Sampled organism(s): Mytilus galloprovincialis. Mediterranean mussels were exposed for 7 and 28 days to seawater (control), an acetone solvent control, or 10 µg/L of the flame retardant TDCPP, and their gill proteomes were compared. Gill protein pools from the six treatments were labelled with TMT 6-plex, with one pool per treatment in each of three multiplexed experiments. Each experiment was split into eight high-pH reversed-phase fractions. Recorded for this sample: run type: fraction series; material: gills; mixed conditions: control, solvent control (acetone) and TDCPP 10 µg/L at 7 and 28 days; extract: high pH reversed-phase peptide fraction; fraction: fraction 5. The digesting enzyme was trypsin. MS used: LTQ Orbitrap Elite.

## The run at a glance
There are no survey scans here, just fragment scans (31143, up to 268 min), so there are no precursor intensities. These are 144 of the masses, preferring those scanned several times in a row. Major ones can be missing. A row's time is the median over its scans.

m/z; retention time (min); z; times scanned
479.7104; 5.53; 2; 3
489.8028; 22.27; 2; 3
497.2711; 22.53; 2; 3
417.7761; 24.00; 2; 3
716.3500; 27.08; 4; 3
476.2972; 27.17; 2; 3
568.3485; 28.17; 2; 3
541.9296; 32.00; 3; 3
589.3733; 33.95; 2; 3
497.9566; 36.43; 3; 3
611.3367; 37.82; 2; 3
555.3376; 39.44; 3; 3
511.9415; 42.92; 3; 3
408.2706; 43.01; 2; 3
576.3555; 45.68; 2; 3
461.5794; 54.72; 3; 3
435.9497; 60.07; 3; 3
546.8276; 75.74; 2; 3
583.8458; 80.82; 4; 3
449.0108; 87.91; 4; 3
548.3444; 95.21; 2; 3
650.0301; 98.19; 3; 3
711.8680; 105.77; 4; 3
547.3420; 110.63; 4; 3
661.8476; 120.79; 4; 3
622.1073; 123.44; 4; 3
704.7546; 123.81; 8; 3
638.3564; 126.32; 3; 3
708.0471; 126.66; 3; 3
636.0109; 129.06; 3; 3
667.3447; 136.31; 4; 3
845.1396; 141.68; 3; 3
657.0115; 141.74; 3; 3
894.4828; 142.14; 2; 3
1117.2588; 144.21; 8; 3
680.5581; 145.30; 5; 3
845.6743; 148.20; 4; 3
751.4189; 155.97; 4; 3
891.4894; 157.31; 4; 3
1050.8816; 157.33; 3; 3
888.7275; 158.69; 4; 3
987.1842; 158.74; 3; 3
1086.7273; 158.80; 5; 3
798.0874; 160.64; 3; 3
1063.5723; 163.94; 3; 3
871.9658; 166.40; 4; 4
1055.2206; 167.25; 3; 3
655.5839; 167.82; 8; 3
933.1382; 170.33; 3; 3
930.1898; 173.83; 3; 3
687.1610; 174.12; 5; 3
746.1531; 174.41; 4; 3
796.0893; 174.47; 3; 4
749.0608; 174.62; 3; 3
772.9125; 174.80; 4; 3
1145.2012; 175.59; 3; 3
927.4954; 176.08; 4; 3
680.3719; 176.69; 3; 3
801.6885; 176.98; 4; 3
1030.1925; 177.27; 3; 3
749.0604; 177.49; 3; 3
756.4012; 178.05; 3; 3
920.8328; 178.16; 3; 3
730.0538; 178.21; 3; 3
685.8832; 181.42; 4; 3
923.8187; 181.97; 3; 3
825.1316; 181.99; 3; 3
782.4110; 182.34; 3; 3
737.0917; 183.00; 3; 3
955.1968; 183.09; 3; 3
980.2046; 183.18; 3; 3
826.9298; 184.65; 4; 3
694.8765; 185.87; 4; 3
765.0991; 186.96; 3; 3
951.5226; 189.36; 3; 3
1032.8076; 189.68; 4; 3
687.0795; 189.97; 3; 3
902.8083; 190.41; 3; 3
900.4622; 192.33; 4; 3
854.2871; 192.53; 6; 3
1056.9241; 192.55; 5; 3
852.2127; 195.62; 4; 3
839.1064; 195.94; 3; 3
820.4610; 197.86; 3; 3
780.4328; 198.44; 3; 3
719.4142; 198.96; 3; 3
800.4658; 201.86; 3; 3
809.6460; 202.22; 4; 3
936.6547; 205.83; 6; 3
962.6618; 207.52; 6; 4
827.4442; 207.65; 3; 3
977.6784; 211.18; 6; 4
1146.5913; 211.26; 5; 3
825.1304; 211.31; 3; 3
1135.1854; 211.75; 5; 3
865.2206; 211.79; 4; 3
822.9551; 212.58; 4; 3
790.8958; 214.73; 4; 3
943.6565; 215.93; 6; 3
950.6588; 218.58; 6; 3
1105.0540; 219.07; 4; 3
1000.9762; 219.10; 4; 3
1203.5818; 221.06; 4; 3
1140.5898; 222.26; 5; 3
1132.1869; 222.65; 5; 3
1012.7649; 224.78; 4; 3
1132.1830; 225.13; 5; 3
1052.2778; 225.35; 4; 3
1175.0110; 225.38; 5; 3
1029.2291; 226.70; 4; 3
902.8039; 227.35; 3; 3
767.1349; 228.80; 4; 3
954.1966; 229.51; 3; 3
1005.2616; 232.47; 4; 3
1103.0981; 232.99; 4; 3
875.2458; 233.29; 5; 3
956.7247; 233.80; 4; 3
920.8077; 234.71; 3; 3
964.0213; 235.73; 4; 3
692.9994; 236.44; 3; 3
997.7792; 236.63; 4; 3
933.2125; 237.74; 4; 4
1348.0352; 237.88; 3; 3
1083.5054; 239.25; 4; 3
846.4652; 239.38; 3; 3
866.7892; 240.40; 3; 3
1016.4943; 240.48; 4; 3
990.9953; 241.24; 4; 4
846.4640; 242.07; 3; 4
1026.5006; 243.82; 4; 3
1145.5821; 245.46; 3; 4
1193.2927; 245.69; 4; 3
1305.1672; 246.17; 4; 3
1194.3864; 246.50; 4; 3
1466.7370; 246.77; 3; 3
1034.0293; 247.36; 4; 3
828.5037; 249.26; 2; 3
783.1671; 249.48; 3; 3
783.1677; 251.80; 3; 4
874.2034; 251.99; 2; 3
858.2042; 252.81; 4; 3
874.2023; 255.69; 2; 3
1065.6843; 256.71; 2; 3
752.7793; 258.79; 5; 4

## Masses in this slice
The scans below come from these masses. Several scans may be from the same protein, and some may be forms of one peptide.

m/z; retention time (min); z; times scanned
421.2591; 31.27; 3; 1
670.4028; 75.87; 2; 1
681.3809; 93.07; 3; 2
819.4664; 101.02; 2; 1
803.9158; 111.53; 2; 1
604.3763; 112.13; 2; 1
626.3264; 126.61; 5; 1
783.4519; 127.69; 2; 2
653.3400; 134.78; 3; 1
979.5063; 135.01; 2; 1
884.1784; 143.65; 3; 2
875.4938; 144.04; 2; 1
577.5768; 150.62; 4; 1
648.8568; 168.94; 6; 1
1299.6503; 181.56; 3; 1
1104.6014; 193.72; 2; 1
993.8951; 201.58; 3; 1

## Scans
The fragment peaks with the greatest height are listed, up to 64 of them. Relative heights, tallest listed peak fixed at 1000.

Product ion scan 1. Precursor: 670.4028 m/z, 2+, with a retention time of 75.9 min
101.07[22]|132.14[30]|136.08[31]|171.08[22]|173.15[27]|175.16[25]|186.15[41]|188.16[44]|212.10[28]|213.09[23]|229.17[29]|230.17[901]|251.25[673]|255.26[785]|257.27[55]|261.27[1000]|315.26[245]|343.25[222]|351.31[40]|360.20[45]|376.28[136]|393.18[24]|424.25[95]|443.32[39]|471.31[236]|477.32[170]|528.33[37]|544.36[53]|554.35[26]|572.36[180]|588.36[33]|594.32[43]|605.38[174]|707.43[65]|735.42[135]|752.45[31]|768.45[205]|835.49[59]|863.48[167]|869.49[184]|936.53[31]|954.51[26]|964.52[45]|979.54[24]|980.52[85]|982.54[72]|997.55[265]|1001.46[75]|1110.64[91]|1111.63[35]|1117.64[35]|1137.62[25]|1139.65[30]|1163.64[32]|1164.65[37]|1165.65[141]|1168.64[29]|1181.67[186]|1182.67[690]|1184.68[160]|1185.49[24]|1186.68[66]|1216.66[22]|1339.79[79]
Fragment matches: 101.07 (imm. Q), 136.08 (imm. Y), 230.17 (tag ion), 315.26 (a1), 343.25 (b1), 376.28 (y1), 393.18 (int(QTY)), 443.32 (a2), 471.31 (b2), 477.32 (y2), 544.36 (a3), 554.35 (b3-H2O), 572.36 (b3), 588.36 (y3-NH3), 605.38 (y3), 707.43 (a4), 735.42 (b4), 768.45 (y4), 835.49 (a5), 863.48 (b5), 869.49 (y5), 936.53 (a6), 964.52 (b6), 979.54 (y6-H2O), 980.52 (y6-NH3), 997.55 (y6), 1339.79 (precursor)
Potential peptides:
1. [TMT6plex]-IQTYQTK[TMT6plex] (prob. 0.98)
From: Uncharacterized protein (MGAL_10B029100, A0A8B6DM52)

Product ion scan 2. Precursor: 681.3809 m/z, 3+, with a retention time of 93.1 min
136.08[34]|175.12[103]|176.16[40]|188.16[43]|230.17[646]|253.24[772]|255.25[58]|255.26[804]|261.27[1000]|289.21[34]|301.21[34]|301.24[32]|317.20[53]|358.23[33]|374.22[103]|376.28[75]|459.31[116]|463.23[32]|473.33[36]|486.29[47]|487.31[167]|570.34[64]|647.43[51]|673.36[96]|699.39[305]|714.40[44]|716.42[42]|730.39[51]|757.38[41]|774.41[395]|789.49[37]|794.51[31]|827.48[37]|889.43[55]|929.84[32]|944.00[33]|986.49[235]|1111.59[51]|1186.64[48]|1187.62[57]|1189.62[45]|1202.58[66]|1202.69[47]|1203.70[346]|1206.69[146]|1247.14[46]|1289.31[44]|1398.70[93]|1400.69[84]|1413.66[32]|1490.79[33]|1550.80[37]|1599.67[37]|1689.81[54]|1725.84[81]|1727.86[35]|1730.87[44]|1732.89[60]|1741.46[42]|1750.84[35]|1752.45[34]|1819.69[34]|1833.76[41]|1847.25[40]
Fragment matches: 175.12 (y1), 230.17 (tag ion), 289.21 (a1), 317.20 (b1), 374.22 (b2), 459.31 (a3), 463.23 (y4), 487.31 (b3), 570.34 (int(PDK[TMT6plex])), 673.36 (y6), 699.39 (b5), 757.38 (y7-NH3), 774.41 (y7), 889.43 (y8), 986.49 (y9)
Potential peptides:
1. [TMT6plex]-SGLPDK[TMT6plex]PDTPLNSSR (prob. 0.99)
From: a variant or close relative of EF-hand domain-containing protein (MGAL_10B085288, A0A8B6FRA0)

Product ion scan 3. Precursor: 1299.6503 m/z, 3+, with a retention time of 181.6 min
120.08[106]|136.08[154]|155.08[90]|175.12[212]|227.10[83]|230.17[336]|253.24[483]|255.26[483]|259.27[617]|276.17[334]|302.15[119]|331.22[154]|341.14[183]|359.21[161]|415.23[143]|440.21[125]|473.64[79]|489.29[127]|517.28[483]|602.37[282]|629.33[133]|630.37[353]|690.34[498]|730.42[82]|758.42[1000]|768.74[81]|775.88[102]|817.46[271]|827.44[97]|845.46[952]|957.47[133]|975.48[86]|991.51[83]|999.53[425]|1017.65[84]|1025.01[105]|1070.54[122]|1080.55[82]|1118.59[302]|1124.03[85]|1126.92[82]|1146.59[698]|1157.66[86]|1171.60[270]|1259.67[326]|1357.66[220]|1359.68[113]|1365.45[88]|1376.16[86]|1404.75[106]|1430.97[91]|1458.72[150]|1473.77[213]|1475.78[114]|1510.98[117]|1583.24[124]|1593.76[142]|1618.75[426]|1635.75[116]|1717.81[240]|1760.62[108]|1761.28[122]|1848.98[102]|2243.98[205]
Fragment matches: 120.08 (imm. F), 136.08 (imm. Y), 155.08 (int(PG)), 175.12 (y1), 227.10 (int(PE)), 230.17 (tag ion), 276.17 (y2), 302.15 (int(PGF)), 331.22 (a1), 341.14 (int(PEN)), 359.21 (b1), 415.23 (int(PGFI)), 440.21 (int(PENV)), 489.29 (a3), 517.28 (b3), 602.37 (a4), 629.33 (int(PGFIVD)), 630.37 (b4), 690.34 (y6), 730.42 (a5), 758.42 (b5), 817.46 (a6), 827.44 (b6-H2O), 845.46 (b6), 957.47 (y8-NH3), 999.53 (b8), 1070.54 (y9-NH3), 1146.59 (b9), 1171.60 (y10-NH3), 1259.67 (b10), 1357.66 (y11-NH3), 1376.16 (y23++), 1458.72 (y12-NH3), 1473.77 (b12), 1475.78 (y12), 1618.75 (y13-NH3), 1717.81 (y14-NH3)
Potential peptides:
1. [TMT6plex]-EGTIQSPGFIVDSYPENVVC[Carbamidomethyl]TWTIQRPTSETR (prob. 0.90)
From: Uncharacterized protein (MGAL_10B005571, A0A8B6DK78)

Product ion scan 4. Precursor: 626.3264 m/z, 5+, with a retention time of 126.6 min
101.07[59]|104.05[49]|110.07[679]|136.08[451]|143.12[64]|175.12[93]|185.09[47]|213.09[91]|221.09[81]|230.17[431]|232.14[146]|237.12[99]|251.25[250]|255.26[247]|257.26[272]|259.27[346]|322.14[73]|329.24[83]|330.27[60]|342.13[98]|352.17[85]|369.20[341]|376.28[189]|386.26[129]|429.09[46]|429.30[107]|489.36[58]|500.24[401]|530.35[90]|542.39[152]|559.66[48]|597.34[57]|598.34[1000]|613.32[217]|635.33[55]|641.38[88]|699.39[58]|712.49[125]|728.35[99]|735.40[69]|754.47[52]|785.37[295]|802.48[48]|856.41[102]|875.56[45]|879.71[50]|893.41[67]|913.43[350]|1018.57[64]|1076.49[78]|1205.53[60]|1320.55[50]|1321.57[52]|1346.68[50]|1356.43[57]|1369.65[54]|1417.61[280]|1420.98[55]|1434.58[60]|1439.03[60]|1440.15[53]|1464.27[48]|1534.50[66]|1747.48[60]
Fragment matches: 104.05 (imm. M), 110.07 (imm. H), 136.08 (imm. Y), 175.12 (y1), 185.09 (int(PD-CO)), 213.09 (int(PD)), 221.09 (int(YG)), 230.17 (tag ion), 232.14 (y2), 322.14 (int(TYG)), 329.24 (b1), 342.13 (int(PDE)), 352.17 (y3-NH3), 369.20 (y3), 386.26 (b2), 429.30 (int(AK[TMT6plex])), 500.24 (y4), 542.39 (int(LAK[TMT6plex])), 598.34 (b4), 613.32 (y5), 641.38 (int(AK[TMT6plex]PD)), 699.39 (int(K[TMT6plex]PDE)), 728.35 (y6), 735.40 (b5), 785.37 (y7), 856.41 (y8), 913.43 (y9), 1076.49 (y10), 1205.53 (y11), 1417.61 (y13)
Potential peptides:
1. [TMT6plex]-VGPDHTYGILAK[TMT6plex]PDEYGAGDLMHGR (prob. 0.99)
From: EF-hand domain-containing protein (MGAL_10B085288, A0A8B6FRA0)

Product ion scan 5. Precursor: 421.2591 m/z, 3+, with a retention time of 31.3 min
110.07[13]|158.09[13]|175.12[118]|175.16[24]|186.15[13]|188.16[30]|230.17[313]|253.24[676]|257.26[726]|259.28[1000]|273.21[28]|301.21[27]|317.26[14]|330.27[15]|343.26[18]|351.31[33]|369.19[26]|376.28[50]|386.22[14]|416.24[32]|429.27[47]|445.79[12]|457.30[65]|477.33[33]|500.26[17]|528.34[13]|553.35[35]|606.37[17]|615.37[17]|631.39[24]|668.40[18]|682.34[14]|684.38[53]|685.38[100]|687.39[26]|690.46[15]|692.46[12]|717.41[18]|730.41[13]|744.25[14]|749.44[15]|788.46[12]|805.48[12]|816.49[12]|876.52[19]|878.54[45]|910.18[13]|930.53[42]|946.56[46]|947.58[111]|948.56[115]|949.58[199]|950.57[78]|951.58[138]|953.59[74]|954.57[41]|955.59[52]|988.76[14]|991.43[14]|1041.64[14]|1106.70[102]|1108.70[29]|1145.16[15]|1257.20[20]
Fragment matches: 158.09 (y1-NH3), 175.12 (y1), 230.17 (tag ion), 273.21 (a1), 301.21 (b1), 429.27 (b3), 528.34 (b4), 615.37 (b5), 631.39 (precursor++), 717.41 (y4-NH3), 816.49 (y5-NH3)
Potential peptides:
1. [TMT6plex]-AAGVSK[TMT6plex]DR (prob. 0.90)
From: Transaldolase (MGAL_10B014335, A0A8B6FQW6)

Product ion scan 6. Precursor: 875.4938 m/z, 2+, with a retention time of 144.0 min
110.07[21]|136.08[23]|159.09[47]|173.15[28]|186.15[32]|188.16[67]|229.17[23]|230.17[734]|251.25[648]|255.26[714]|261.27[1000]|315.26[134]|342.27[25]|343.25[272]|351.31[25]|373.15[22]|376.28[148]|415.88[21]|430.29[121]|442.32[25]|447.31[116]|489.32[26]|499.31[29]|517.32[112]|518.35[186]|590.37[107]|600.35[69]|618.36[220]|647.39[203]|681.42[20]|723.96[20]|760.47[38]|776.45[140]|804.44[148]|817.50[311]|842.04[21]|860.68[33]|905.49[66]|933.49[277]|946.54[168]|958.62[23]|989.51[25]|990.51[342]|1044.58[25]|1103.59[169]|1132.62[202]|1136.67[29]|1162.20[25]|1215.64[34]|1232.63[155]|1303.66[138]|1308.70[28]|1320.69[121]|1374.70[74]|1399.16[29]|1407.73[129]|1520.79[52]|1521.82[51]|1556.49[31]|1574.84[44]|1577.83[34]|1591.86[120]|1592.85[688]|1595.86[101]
Fragment matches: 159.09 (imm. W), 230.17 (tag ion), 315.26 (a1), 343.25 (b1), 373.15 (int(WEG)), 376.28 (y1), 430.29 (b2), 447.31 (y2), 489.32 (a3), 499.31 (b3-H2O), 517.32 (b3), 518.35 (y3), 590.37 (a4), 600.35 (b4-H2O), 618.36 (b4), 647.39 (y4), 760.47 (y5), 776.45 (a5), 804.44 (b5), 817.50 (y6), 905.49 (a6), 933.49 (b6), 946.54 (y7), 990.51 (b7), 1103.59 (b8), 1132.62 (y8), 1232.63 (b9), 1303.66 (b10), 1320.69 (y10), 1374.70 (b11), 1407.73 (y11)
Potential peptides:
1. [TMT6plex]-LSSTWEGIEAAK[TMT6plex] (prob. 0.99)
From: Transaldolase (MGAL_10B014335, A0A8B6FQW6)

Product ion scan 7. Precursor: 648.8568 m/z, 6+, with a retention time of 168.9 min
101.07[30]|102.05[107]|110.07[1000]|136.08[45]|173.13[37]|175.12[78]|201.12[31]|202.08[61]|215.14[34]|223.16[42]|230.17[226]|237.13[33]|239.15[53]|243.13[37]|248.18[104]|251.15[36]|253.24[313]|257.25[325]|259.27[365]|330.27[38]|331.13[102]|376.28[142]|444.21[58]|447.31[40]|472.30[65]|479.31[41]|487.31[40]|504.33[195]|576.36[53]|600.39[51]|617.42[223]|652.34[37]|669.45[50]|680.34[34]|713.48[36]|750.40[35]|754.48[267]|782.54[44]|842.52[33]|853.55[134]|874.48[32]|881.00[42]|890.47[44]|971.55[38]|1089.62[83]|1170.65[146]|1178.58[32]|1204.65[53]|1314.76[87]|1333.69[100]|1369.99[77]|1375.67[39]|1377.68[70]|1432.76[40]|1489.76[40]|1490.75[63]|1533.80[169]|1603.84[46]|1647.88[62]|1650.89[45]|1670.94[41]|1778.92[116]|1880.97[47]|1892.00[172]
Fragment matches: 102.05 (imm. E), 110.07 (imm. H), 230.17 (tag ion), 376.28 (y1), 447.31 (y2), 576.36 (y3), 971.55 (y7-NH3), 1089.62 (y8), 1204.65 (y9), 1333.69 (y10), 1432.76 (y11), 1533.80 (y12), 1778.92 (b11), 1892.00 (b12)
Potential peptides:
1. [TMT6plex]-GK[TMT6plex]PNWEHLNDELHVLLTVEDTANRAEAK[TMT6plex] at M+1 (prob. 0.90)
From: Protein quaking (MGAL_10B065331, A0A8B6EVJ5)

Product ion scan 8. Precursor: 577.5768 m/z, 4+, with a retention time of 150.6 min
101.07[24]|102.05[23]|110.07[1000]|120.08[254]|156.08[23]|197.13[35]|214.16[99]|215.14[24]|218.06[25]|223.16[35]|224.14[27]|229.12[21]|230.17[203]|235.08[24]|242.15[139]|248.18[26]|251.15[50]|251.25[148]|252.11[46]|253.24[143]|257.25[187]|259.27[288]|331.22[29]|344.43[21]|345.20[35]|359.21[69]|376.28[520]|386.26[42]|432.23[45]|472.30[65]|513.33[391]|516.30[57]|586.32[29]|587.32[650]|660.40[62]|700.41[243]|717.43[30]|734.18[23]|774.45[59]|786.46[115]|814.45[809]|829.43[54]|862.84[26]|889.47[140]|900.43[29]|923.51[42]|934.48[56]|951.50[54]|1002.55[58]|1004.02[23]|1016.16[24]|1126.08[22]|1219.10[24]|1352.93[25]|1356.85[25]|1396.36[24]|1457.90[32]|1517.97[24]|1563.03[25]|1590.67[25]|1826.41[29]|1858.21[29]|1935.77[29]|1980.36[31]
Fragment matches: 101.07 (imm. Q), 102.05 (imm. E), 110.07 (imm. H), 120.08 (imm. F), 214.16 (int(LQ-CO)), 223.16 (int(HL-CO)), 229.12 (int(ID)), 230.17 (tag ion), 242.15 (int(LQ)), 251.15 (int(HL)), 252.11 (int(NH)), 331.22 (a1), 359.21 (b1), 376.28 (y1), 472.30 (b2), 513.33 (y2), 587.32 (b3), 660.40 (y3), 700.41 (b4), 774.45 (y4), 786.46 (a5), 814.45 (b5), 889.47 (y5), 923.51 (a6), 934.48 (b6-NH3), 951.50 (b6), 1002.55 (y6)
Potential peptides:
1. [TMT6plex]-EIDINHLQIIDNFHK[TMT6plex] (prob. 0.99)
From: Cytoplasmic FMR1-interacting protein (MGAL_10B046681, A0A8B6F6V7)

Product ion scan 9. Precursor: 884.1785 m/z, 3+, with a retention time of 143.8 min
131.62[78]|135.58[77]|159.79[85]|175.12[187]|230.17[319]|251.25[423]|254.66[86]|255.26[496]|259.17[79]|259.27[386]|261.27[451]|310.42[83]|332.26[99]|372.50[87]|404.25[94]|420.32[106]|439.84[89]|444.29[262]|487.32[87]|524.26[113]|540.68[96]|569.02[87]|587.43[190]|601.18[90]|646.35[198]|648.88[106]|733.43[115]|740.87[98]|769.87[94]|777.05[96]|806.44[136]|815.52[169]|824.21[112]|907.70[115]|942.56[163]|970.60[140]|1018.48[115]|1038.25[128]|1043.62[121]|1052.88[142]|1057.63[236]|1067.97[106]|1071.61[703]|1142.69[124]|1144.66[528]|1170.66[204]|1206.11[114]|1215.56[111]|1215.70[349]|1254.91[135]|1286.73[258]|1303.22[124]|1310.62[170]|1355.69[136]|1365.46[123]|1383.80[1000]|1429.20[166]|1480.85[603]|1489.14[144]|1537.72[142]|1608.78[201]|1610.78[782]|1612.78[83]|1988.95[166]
Fragment matches: 175.12 (y1), 230.17 (tag ion), 587.43 (b1), 942.56 (b4), 970.60 (y9), 1043.62 (a5), 1057.63 (y10), 1071.61 (b5), 1144.66 (y11), 1170.66 (b6), 1215.70 (y12), 1286.73 (y13), 1383.80 (y14), 1480.85 (y15)
Potential peptides:
1. [TMT6plex]-K[TMT6plex]PEEEVPPAASSGVSLNLVLR (prob. 0.99)
From: non-specific serine/threonine protein kinase (MGAL_10B056682, A0A8B6DZ78)

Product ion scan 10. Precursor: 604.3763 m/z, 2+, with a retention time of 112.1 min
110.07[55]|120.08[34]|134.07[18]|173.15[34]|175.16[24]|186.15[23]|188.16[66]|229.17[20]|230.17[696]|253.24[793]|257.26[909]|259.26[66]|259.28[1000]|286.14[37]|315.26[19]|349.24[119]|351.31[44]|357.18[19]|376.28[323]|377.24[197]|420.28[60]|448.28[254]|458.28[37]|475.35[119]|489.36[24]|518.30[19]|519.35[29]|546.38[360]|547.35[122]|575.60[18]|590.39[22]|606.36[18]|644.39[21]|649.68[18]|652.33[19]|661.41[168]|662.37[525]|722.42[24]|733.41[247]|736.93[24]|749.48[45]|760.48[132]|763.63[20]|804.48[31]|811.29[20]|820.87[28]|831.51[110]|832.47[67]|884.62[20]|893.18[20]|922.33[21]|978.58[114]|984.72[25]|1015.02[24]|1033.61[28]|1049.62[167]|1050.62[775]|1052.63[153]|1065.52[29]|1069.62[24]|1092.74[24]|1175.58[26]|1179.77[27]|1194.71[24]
Fragment matches: 120.08 (imm. F), 230.17 (tag ion), 286.14 (int(AVD)), 349.24 (a1), 357.18 (int(AVDA)), 376.28 (y1), 377.24 (b1), 420.28 (a2), 448.28 (b2), 475.35 (y2), 519.35 (a3), 546.38 (y3), 547.35 (b3), 644.39 (y4-NH3), 661.41 (y4), 662.37 (b4), 733.41 (b5), 760.48 (y5), 831.51 (y6)
Potential peptides:
1. [TMT6plex]-FAVDAVK[TMT6plex] (prob. 0.99)
From: Transaldolase (MGAL_10B014335, A0A8B6FQW6)

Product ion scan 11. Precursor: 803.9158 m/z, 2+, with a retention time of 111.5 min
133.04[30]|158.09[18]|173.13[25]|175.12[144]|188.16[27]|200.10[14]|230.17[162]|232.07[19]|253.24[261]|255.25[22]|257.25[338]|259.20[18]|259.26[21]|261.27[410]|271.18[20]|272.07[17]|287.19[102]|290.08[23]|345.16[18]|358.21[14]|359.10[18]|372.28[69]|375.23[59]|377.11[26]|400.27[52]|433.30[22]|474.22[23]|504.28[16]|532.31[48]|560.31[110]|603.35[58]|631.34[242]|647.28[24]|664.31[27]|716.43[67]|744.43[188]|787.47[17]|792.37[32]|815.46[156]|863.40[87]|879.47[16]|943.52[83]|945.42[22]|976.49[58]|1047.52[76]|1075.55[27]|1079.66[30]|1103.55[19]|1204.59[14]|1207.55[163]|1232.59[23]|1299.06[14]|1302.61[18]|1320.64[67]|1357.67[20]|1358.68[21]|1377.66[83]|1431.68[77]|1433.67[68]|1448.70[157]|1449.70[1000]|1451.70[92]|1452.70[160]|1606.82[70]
Fragment matches: 133.04 (imm. C(cam)), 158.09 (y1-NH3), 175.12 (y1), 230.17 (tag ion), 259.20 (a1), 271.18 (y2-NH3), 287.19 (b1), 345.16 (int(LC[Carbamidomethyl]A)), 358.21 (y3-NH3), 359.10 (int(C[Carbamidomethyl]ES-H2O)), 372.28 (a2), 375.23 (y3), 377.11 (int(C[Carbamidomethyl]ES)), 400.27 (b2), 504.28 (y4), 532.31 (a3), 560.31 (b3), 603.35 (a4), 631.34 (b4), 647.28 (y5-NH3), 664.31 (y5), 716.43 (a5), 744.43 (b5), 787.47 (a6), 792.37 (y6), 815.46 (b6), 863.40 (y7), 943.52 (b7), 976.49 (y8), 1047.52 (y9), 1103.55 (b8), 1207.55 (y10), 1232.59 (b9), 1302.61 (b10-NH3), 1320.64 (y11), 1606.82 (precursor)
Potential peptides:
1. [TMT6plex]-GLC[Carbamidomethyl]AIAQC[Carbamidomethyl]ESLR (prob. 0.99)
From: 40S ribosomal protein S3 (MGAL_10B073729, A0A8B6DCE2)

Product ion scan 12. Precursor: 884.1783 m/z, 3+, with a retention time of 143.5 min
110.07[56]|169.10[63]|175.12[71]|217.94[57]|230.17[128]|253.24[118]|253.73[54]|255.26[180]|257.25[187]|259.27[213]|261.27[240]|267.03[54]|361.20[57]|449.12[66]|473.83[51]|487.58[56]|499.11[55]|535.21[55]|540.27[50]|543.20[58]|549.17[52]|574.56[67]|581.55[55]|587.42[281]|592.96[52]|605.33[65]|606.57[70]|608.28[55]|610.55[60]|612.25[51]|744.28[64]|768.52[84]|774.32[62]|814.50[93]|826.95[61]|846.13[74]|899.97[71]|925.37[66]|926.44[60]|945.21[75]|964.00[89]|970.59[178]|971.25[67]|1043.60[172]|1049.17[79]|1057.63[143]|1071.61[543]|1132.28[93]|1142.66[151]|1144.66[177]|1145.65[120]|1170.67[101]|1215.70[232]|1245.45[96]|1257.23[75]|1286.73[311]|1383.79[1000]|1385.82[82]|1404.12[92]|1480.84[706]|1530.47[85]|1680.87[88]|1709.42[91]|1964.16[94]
Same precursor as scan 9 and at about the same time. The peaks in common include scan 9's y1, y9, y10, y11, y12, y13, y14 and y15.
Fragment matches: 169.10 (int(PA)), 175.12 (y1), 230.17 (tag ion), 587.42 (b1), 814.50 (y7), 970.59 (y9), 1043.60 (a5), 1057.63 (y10), 1071.61 (b5), 1144.66 (y11), 1170.67 (b6), 1215.70 (y12), 1286.73 (y13), 1383.79 (y14), 1480.84 (y15)
Potential peptides:
1. [TMT6plex]-K[TMT6plex]PEEEVPPAASSGVSLNLVLR (prob. 0.99)
From: non-specific serine/threonine protein kinase (MGAL_10B056682, A0A8B6DZ78)

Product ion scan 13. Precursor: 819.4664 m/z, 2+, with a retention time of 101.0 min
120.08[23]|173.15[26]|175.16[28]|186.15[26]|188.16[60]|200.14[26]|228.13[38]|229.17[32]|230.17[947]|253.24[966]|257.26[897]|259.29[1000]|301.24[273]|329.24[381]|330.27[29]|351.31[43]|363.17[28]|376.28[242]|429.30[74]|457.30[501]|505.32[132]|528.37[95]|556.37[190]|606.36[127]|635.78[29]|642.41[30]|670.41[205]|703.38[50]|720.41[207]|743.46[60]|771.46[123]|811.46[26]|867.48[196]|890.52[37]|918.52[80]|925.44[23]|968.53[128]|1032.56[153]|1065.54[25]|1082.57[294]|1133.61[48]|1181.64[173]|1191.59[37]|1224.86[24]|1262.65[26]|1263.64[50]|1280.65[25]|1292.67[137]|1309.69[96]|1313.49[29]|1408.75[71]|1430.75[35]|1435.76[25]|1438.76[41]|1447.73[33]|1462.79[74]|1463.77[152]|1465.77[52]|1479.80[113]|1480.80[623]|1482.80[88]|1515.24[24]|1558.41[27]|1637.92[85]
Fragment matches: 120.08 (imm. F), 200.14 (int(QV-CO)), 228.13 (int(QV)), 230.17 (tag ion), 301.24 (a1), 329.24 (b1), 363.17 (int(NTF)), 376.28 (y1), 429.30 (a2), 457.30 (b2), 505.32 (y2), 528.37 (a3), 556.37 (b3), 606.36 (y3), 642.41 (a4), 670.41 (b4), 703.38 (y4-NH3), 720.41 (y4), 743.46 (a5), 771.46 (b5), 867.48 (y5), 918.52 (b6), 968.53 (y6), 1032.56 (b7), 1065.54 (y7-NH3), 1082.57 (y7), 1133.61 (b8), 1181.64 (y8), 1262.65 (b9), 1292.67 (y9-NH3), 1309.69 (y9), 1637.92 (precursor)
Potential peptides:
1. [TMT6plex]-VQVNTFNTEK[TMT6plex] (prob. 0.99)
From: Uncharacterized protein (MGAL_10B005571, A0A8B6DK78)

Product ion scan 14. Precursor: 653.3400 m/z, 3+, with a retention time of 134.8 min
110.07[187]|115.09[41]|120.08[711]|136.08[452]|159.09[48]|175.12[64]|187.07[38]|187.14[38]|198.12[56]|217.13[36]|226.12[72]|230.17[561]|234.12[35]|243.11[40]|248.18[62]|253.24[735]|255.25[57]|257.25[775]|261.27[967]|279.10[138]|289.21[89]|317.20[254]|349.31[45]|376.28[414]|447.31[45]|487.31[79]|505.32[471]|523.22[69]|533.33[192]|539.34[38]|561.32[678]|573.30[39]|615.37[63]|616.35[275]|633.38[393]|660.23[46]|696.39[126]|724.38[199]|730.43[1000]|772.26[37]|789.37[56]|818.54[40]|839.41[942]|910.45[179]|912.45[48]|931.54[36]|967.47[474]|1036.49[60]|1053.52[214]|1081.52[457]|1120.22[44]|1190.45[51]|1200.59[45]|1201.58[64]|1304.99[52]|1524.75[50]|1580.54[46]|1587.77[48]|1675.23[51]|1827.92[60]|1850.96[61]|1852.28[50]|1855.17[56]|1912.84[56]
Fragment matches: 120.08 (imm. F), 136.08 (imm. Y), 187.07 (int(DA)), 198.12 (int(PQ-CO)), 226.12 (int(PQ)), 230.17 (tag ion), 243.11 (int(AGN)), 279.10 (int(YD)), 289.21 (a1), 317.20 (b1), 376.28 (y1), 487.31 (y2-H2O), 505.32 (y2), 523.22 (int(PFYD)), 533.33 (a3), 561.32 (b3), 615.37 (y3-H2O), 616.35 (y3-NH3), 633.38 (y3), 696.39 (a4), 724.38 (b4), 730.43 (y4), 839.41 (b5), 910.45 (b6), 967.47 (b7), 1053.52 (a8), 1081.52 (b8)
Potential peptides:
1. [TMT6plex]-SPFYDAGNFPQEK[TMT6plex] (prob. 0.99)
From: Uncharacterized protein (MGAL_10B005571, A0A8B6DK78)

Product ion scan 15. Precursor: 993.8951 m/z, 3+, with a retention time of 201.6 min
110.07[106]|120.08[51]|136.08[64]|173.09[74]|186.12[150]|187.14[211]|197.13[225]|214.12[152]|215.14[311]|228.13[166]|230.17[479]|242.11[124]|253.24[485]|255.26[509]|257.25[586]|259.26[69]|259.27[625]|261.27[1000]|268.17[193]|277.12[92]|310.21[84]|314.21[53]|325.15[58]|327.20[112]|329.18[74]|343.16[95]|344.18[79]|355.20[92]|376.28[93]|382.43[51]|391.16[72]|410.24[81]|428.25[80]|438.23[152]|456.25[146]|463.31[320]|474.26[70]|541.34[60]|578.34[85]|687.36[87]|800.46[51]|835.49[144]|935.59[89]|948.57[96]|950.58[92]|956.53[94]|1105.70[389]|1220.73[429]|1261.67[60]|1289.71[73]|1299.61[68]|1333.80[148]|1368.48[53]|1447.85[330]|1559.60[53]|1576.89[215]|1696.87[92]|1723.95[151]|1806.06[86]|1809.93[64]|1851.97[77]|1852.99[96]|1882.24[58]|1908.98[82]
Fragment matches: 120.08 (imm. F), 187.14 (a2), 197.13 (b2-H2O), 215.14 (b2), 230.17 (tag ion), 268.17 (b3-H2O), 314.21 (int(VIT)), 327.20 (int(LNV)), 329.18 (int(TLN)), 343.16 (int(NLD)), 344.18 (int(TLE)), 355.20 (b4-H2O), 376.28 (y1), 391.16 (int(FEN)), 428.25 (int(TLNV)), 456.25 (b5-H2O), 463.31 (y2), 474.26 (b5), 578.34 (y3), 800.46 (b8), 935.59 (y4), 1105.70 (y6), 1220.73 (y7), 1333.80 (y8), 1447.85 (y9), 1576.89 (y10), 1723.95 (y11), 1852.99 (y12)
Potential peptides:
1. ITASTLNVITLEFENLDIGK[TMT6plex]DSK[TMT6plex] (prob. 0.99)
From: Uncharacterized protein (MGAL_10B005571, A0A8B6DK78)

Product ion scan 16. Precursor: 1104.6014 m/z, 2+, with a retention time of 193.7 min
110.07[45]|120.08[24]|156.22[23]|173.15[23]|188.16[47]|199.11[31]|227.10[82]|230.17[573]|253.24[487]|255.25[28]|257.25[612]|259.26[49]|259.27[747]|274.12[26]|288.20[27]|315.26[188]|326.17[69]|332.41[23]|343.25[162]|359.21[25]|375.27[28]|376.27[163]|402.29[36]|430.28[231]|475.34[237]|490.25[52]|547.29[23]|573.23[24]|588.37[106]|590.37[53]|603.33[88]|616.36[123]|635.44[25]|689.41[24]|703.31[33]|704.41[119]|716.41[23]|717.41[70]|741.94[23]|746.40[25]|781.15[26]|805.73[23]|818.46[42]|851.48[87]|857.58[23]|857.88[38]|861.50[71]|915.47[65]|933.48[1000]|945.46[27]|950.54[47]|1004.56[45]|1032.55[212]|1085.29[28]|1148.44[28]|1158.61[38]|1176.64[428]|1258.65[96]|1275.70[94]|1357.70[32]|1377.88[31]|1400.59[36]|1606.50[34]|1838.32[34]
Fragment matches: 120.08 (imm. F), 199.11 (int(PE-CO)), 227.10 (int(PE)), 230.17 (tag ion), 274.12 (int(SW)), 315.26 (a1), 326.17 (int(VPE)), 343.25 (b1), 376.27 (y1), 402.29 (a2), 430.28 (b2), 475.34 (y2), 588.37 (a3), 590.37 (y3), 616.36 (b3), 689.41 (a4), 704.41 (y4), 717.41 (b4), 746.40 (y11++), 818.46 (b5), 851.48 (y5), 915.47 (b6-H2O), 933.48 (b6), 950.54 (y6), 1004.56 (a7), 1032.55 (b7), 1176.64 (y8), 1258.65 (b9), 1275.70 (y9), 1357.70 (b10)
Potential peptides:
1. [TMT6plex]-ISWTTDVPEVFNDVK[TMT6plex] (prob. 0.99)
From: Uncharacterized protein (MGAL_10B005571, A0A8B6DK78)

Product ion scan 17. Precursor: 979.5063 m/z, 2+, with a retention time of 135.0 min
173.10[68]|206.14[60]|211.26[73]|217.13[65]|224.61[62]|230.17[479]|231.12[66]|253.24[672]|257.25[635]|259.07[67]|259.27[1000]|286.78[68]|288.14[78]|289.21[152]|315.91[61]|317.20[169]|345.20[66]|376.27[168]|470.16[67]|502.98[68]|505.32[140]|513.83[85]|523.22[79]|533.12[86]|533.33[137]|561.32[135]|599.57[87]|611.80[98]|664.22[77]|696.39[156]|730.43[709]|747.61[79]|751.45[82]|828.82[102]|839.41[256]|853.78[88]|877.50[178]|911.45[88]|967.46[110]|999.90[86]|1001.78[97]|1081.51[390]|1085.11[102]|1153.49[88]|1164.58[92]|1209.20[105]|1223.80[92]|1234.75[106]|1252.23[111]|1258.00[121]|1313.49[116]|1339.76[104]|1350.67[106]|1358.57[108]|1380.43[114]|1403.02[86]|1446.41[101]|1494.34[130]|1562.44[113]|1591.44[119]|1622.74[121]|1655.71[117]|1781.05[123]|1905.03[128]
The same neutral mass as scan 14, in a different charge state and at about the same time. Shared peaks include scan 14's b1, b3, b5, b8, y1, y2 and y4.
Fragment matches: 230.17 (tag ion), 289.21 (a1), 317.20 (b1), 376.27 (y1), 505.32 (y2), 523.22 (int(PFYD)), 533.33 (a3), 561.32 (b3), 730.43 (y4), 839.41 (b5), 877.50 (y5), 1081.51 (b8)
Potential peptides:
1. [TMT6plex]-SPFYDAGNFPQEK[TMT6plex] (prob. 0.99)
From: Uncharacterized protein (MGAL_10B005571, A0A8B6DK78)

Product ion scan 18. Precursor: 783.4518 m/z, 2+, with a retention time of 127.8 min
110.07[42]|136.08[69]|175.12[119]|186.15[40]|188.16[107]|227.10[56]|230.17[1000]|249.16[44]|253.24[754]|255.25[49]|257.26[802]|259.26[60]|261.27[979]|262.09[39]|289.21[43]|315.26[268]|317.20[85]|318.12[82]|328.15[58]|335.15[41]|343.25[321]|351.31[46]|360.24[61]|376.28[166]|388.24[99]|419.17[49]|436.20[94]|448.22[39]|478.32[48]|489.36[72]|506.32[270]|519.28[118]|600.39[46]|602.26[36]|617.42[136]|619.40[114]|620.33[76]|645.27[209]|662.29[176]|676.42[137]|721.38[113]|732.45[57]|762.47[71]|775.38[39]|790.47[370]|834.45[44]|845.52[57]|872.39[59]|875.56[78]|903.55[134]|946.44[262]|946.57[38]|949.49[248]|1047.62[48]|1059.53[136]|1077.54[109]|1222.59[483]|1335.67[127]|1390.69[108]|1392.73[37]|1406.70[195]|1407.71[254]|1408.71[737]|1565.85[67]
Fragment matches: 230.17 (tag ion), 289.21 (a1), 317.20 (b1), 360.24 (a2), 376.28 (y1), 388.24 (b2), 489.36 (y2), 519.28 (b3), 600.39 (y3-NH3), 617.42 (y3), 620.33 (b4), 721.38 (b5), 732.45 (y4), 834.45 (b6), 845.52 (y5), 946.57 (y6), 949.49 (b7), 1047.62 (y7), 1059.53 (b8-H2O), 1077.54 (b8)
Potential peptides:
1. [TMT6plex]-SAMTTLDQLK[TMT6plex] (prob. 0.99)
From: Transaldolase (MGAL_10B014335, A0A8B6FQW6)

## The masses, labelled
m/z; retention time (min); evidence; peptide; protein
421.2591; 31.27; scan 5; [TMT6plex]-AAGVSK[TMT6plex]DR; Transaldolase (A0A8B6FQW6)
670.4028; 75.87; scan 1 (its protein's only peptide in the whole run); [TMT6plex]-IQTYQTK[TMT6plex]; Uncharacterized protein (A0A8B6DM52) (rests on one peptide)
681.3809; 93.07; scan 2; [TMT6plex]-SGLPDK[TMT6plex]PDTPLNSSR; a variant or close relative of EF-hand domain-containing protein (A0A8B6FRA0)
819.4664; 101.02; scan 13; [TMT6plex]-VQVNTFNTEK[TMT6plex]; Uncharacterized protein (A0A8B6DK78)
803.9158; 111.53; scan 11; [TMT6plex]-GLC[Carbamidomethyl]AIAQC[Carbamidomethyl]ESLR; 40S ribosomal protein S3 (A0A8B6DCE2)
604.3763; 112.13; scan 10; [TMT6plex]-FAVDAVK[TMT6plex]; Transaldolase (A0A8B6FQW6)
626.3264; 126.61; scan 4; [TMT6plex]-VGPDHTYGILAK[TMT6plex]PDEYGAGDLMHGR; EF-hand domain-containing protein (A0A8B6FRA0)
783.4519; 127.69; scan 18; [TMT6plex]-SAMTTLDQLK[TMT6plex]; Transaldolase (A0A8B6FQW6)
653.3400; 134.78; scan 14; [TMT6plex]-SPFYDAGNFPQEK[TMT6plex]; Uncharacterized protein (A0A8B6DK78)
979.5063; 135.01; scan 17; [TMT6plex]-SPFYDAGNFPQEK[TMT6plex]; Uncharacterized protein (A0A8B6DK78)
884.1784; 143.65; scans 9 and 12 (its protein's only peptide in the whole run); [TMT6plex]-K[TMT6plex]PEEEVPPAASSGVSLNLVLR; non-specific serine/threonine protein kinase (A0A8B6DZ78) (rests on one peptide)
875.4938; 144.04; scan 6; [TMT6plex]-LSSTWEGIEAAK[TMT6plex]; Transaldolase (A0A8B6FQW6)
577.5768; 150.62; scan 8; [TMT6plex]-EIDINHLQIIDNFHK[TMT6plex]; Cytoplasmic FMR1-interacting protein (A0A8B6F6V7)
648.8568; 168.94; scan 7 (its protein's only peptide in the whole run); [TMT6plex]-GK[TMT6plex]PNWEHLNDELHVLLTVEDTANRAEAK[TMT6plex] at M+1; Protein quaking (A0A8B6EVJ5) (rests on one peptide)
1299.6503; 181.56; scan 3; [TMT6plex]-EGTIQSPGFIVDSYPENVVC[Carbamidomethyl]TWTIQRPTSETR; Uncharacterized protein (A0A8B6DK78)
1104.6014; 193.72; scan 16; [TMT6plex]-ISWTTDVPEVFNDVK[TMT6plex]; Uncharacterized protein (A0A8B6DK78)
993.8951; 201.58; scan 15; ITASTLNVITLEFENLDIGK[TMT6plex]DSK[TMT6plex]; Uncharacterized protein (A0A8B6DK78)

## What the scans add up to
- Scans 2 and 4: 2 peptides of EF-hand domain-containing protein (MGAL_10B085288, A0A8B6FRA0) or of its close relatives.
- Scans 3, 13, 14, 15, 16 and 17: 5 peptides of Uncharacterized protein (MGAL_10B005571, A0A8B6DK78). These scans cover residues 174-183, 241-255, 268-280, 286-308 and 374-405 of its 724 residues.
- Scans 5, 6, 10 and 18: 4 peptides of Transaldolase (MGAL_10B014335, A0A8B6FQW6). These scans cover residues 9-18, 130-137, 142-153 and 314-320 of its 330 residues.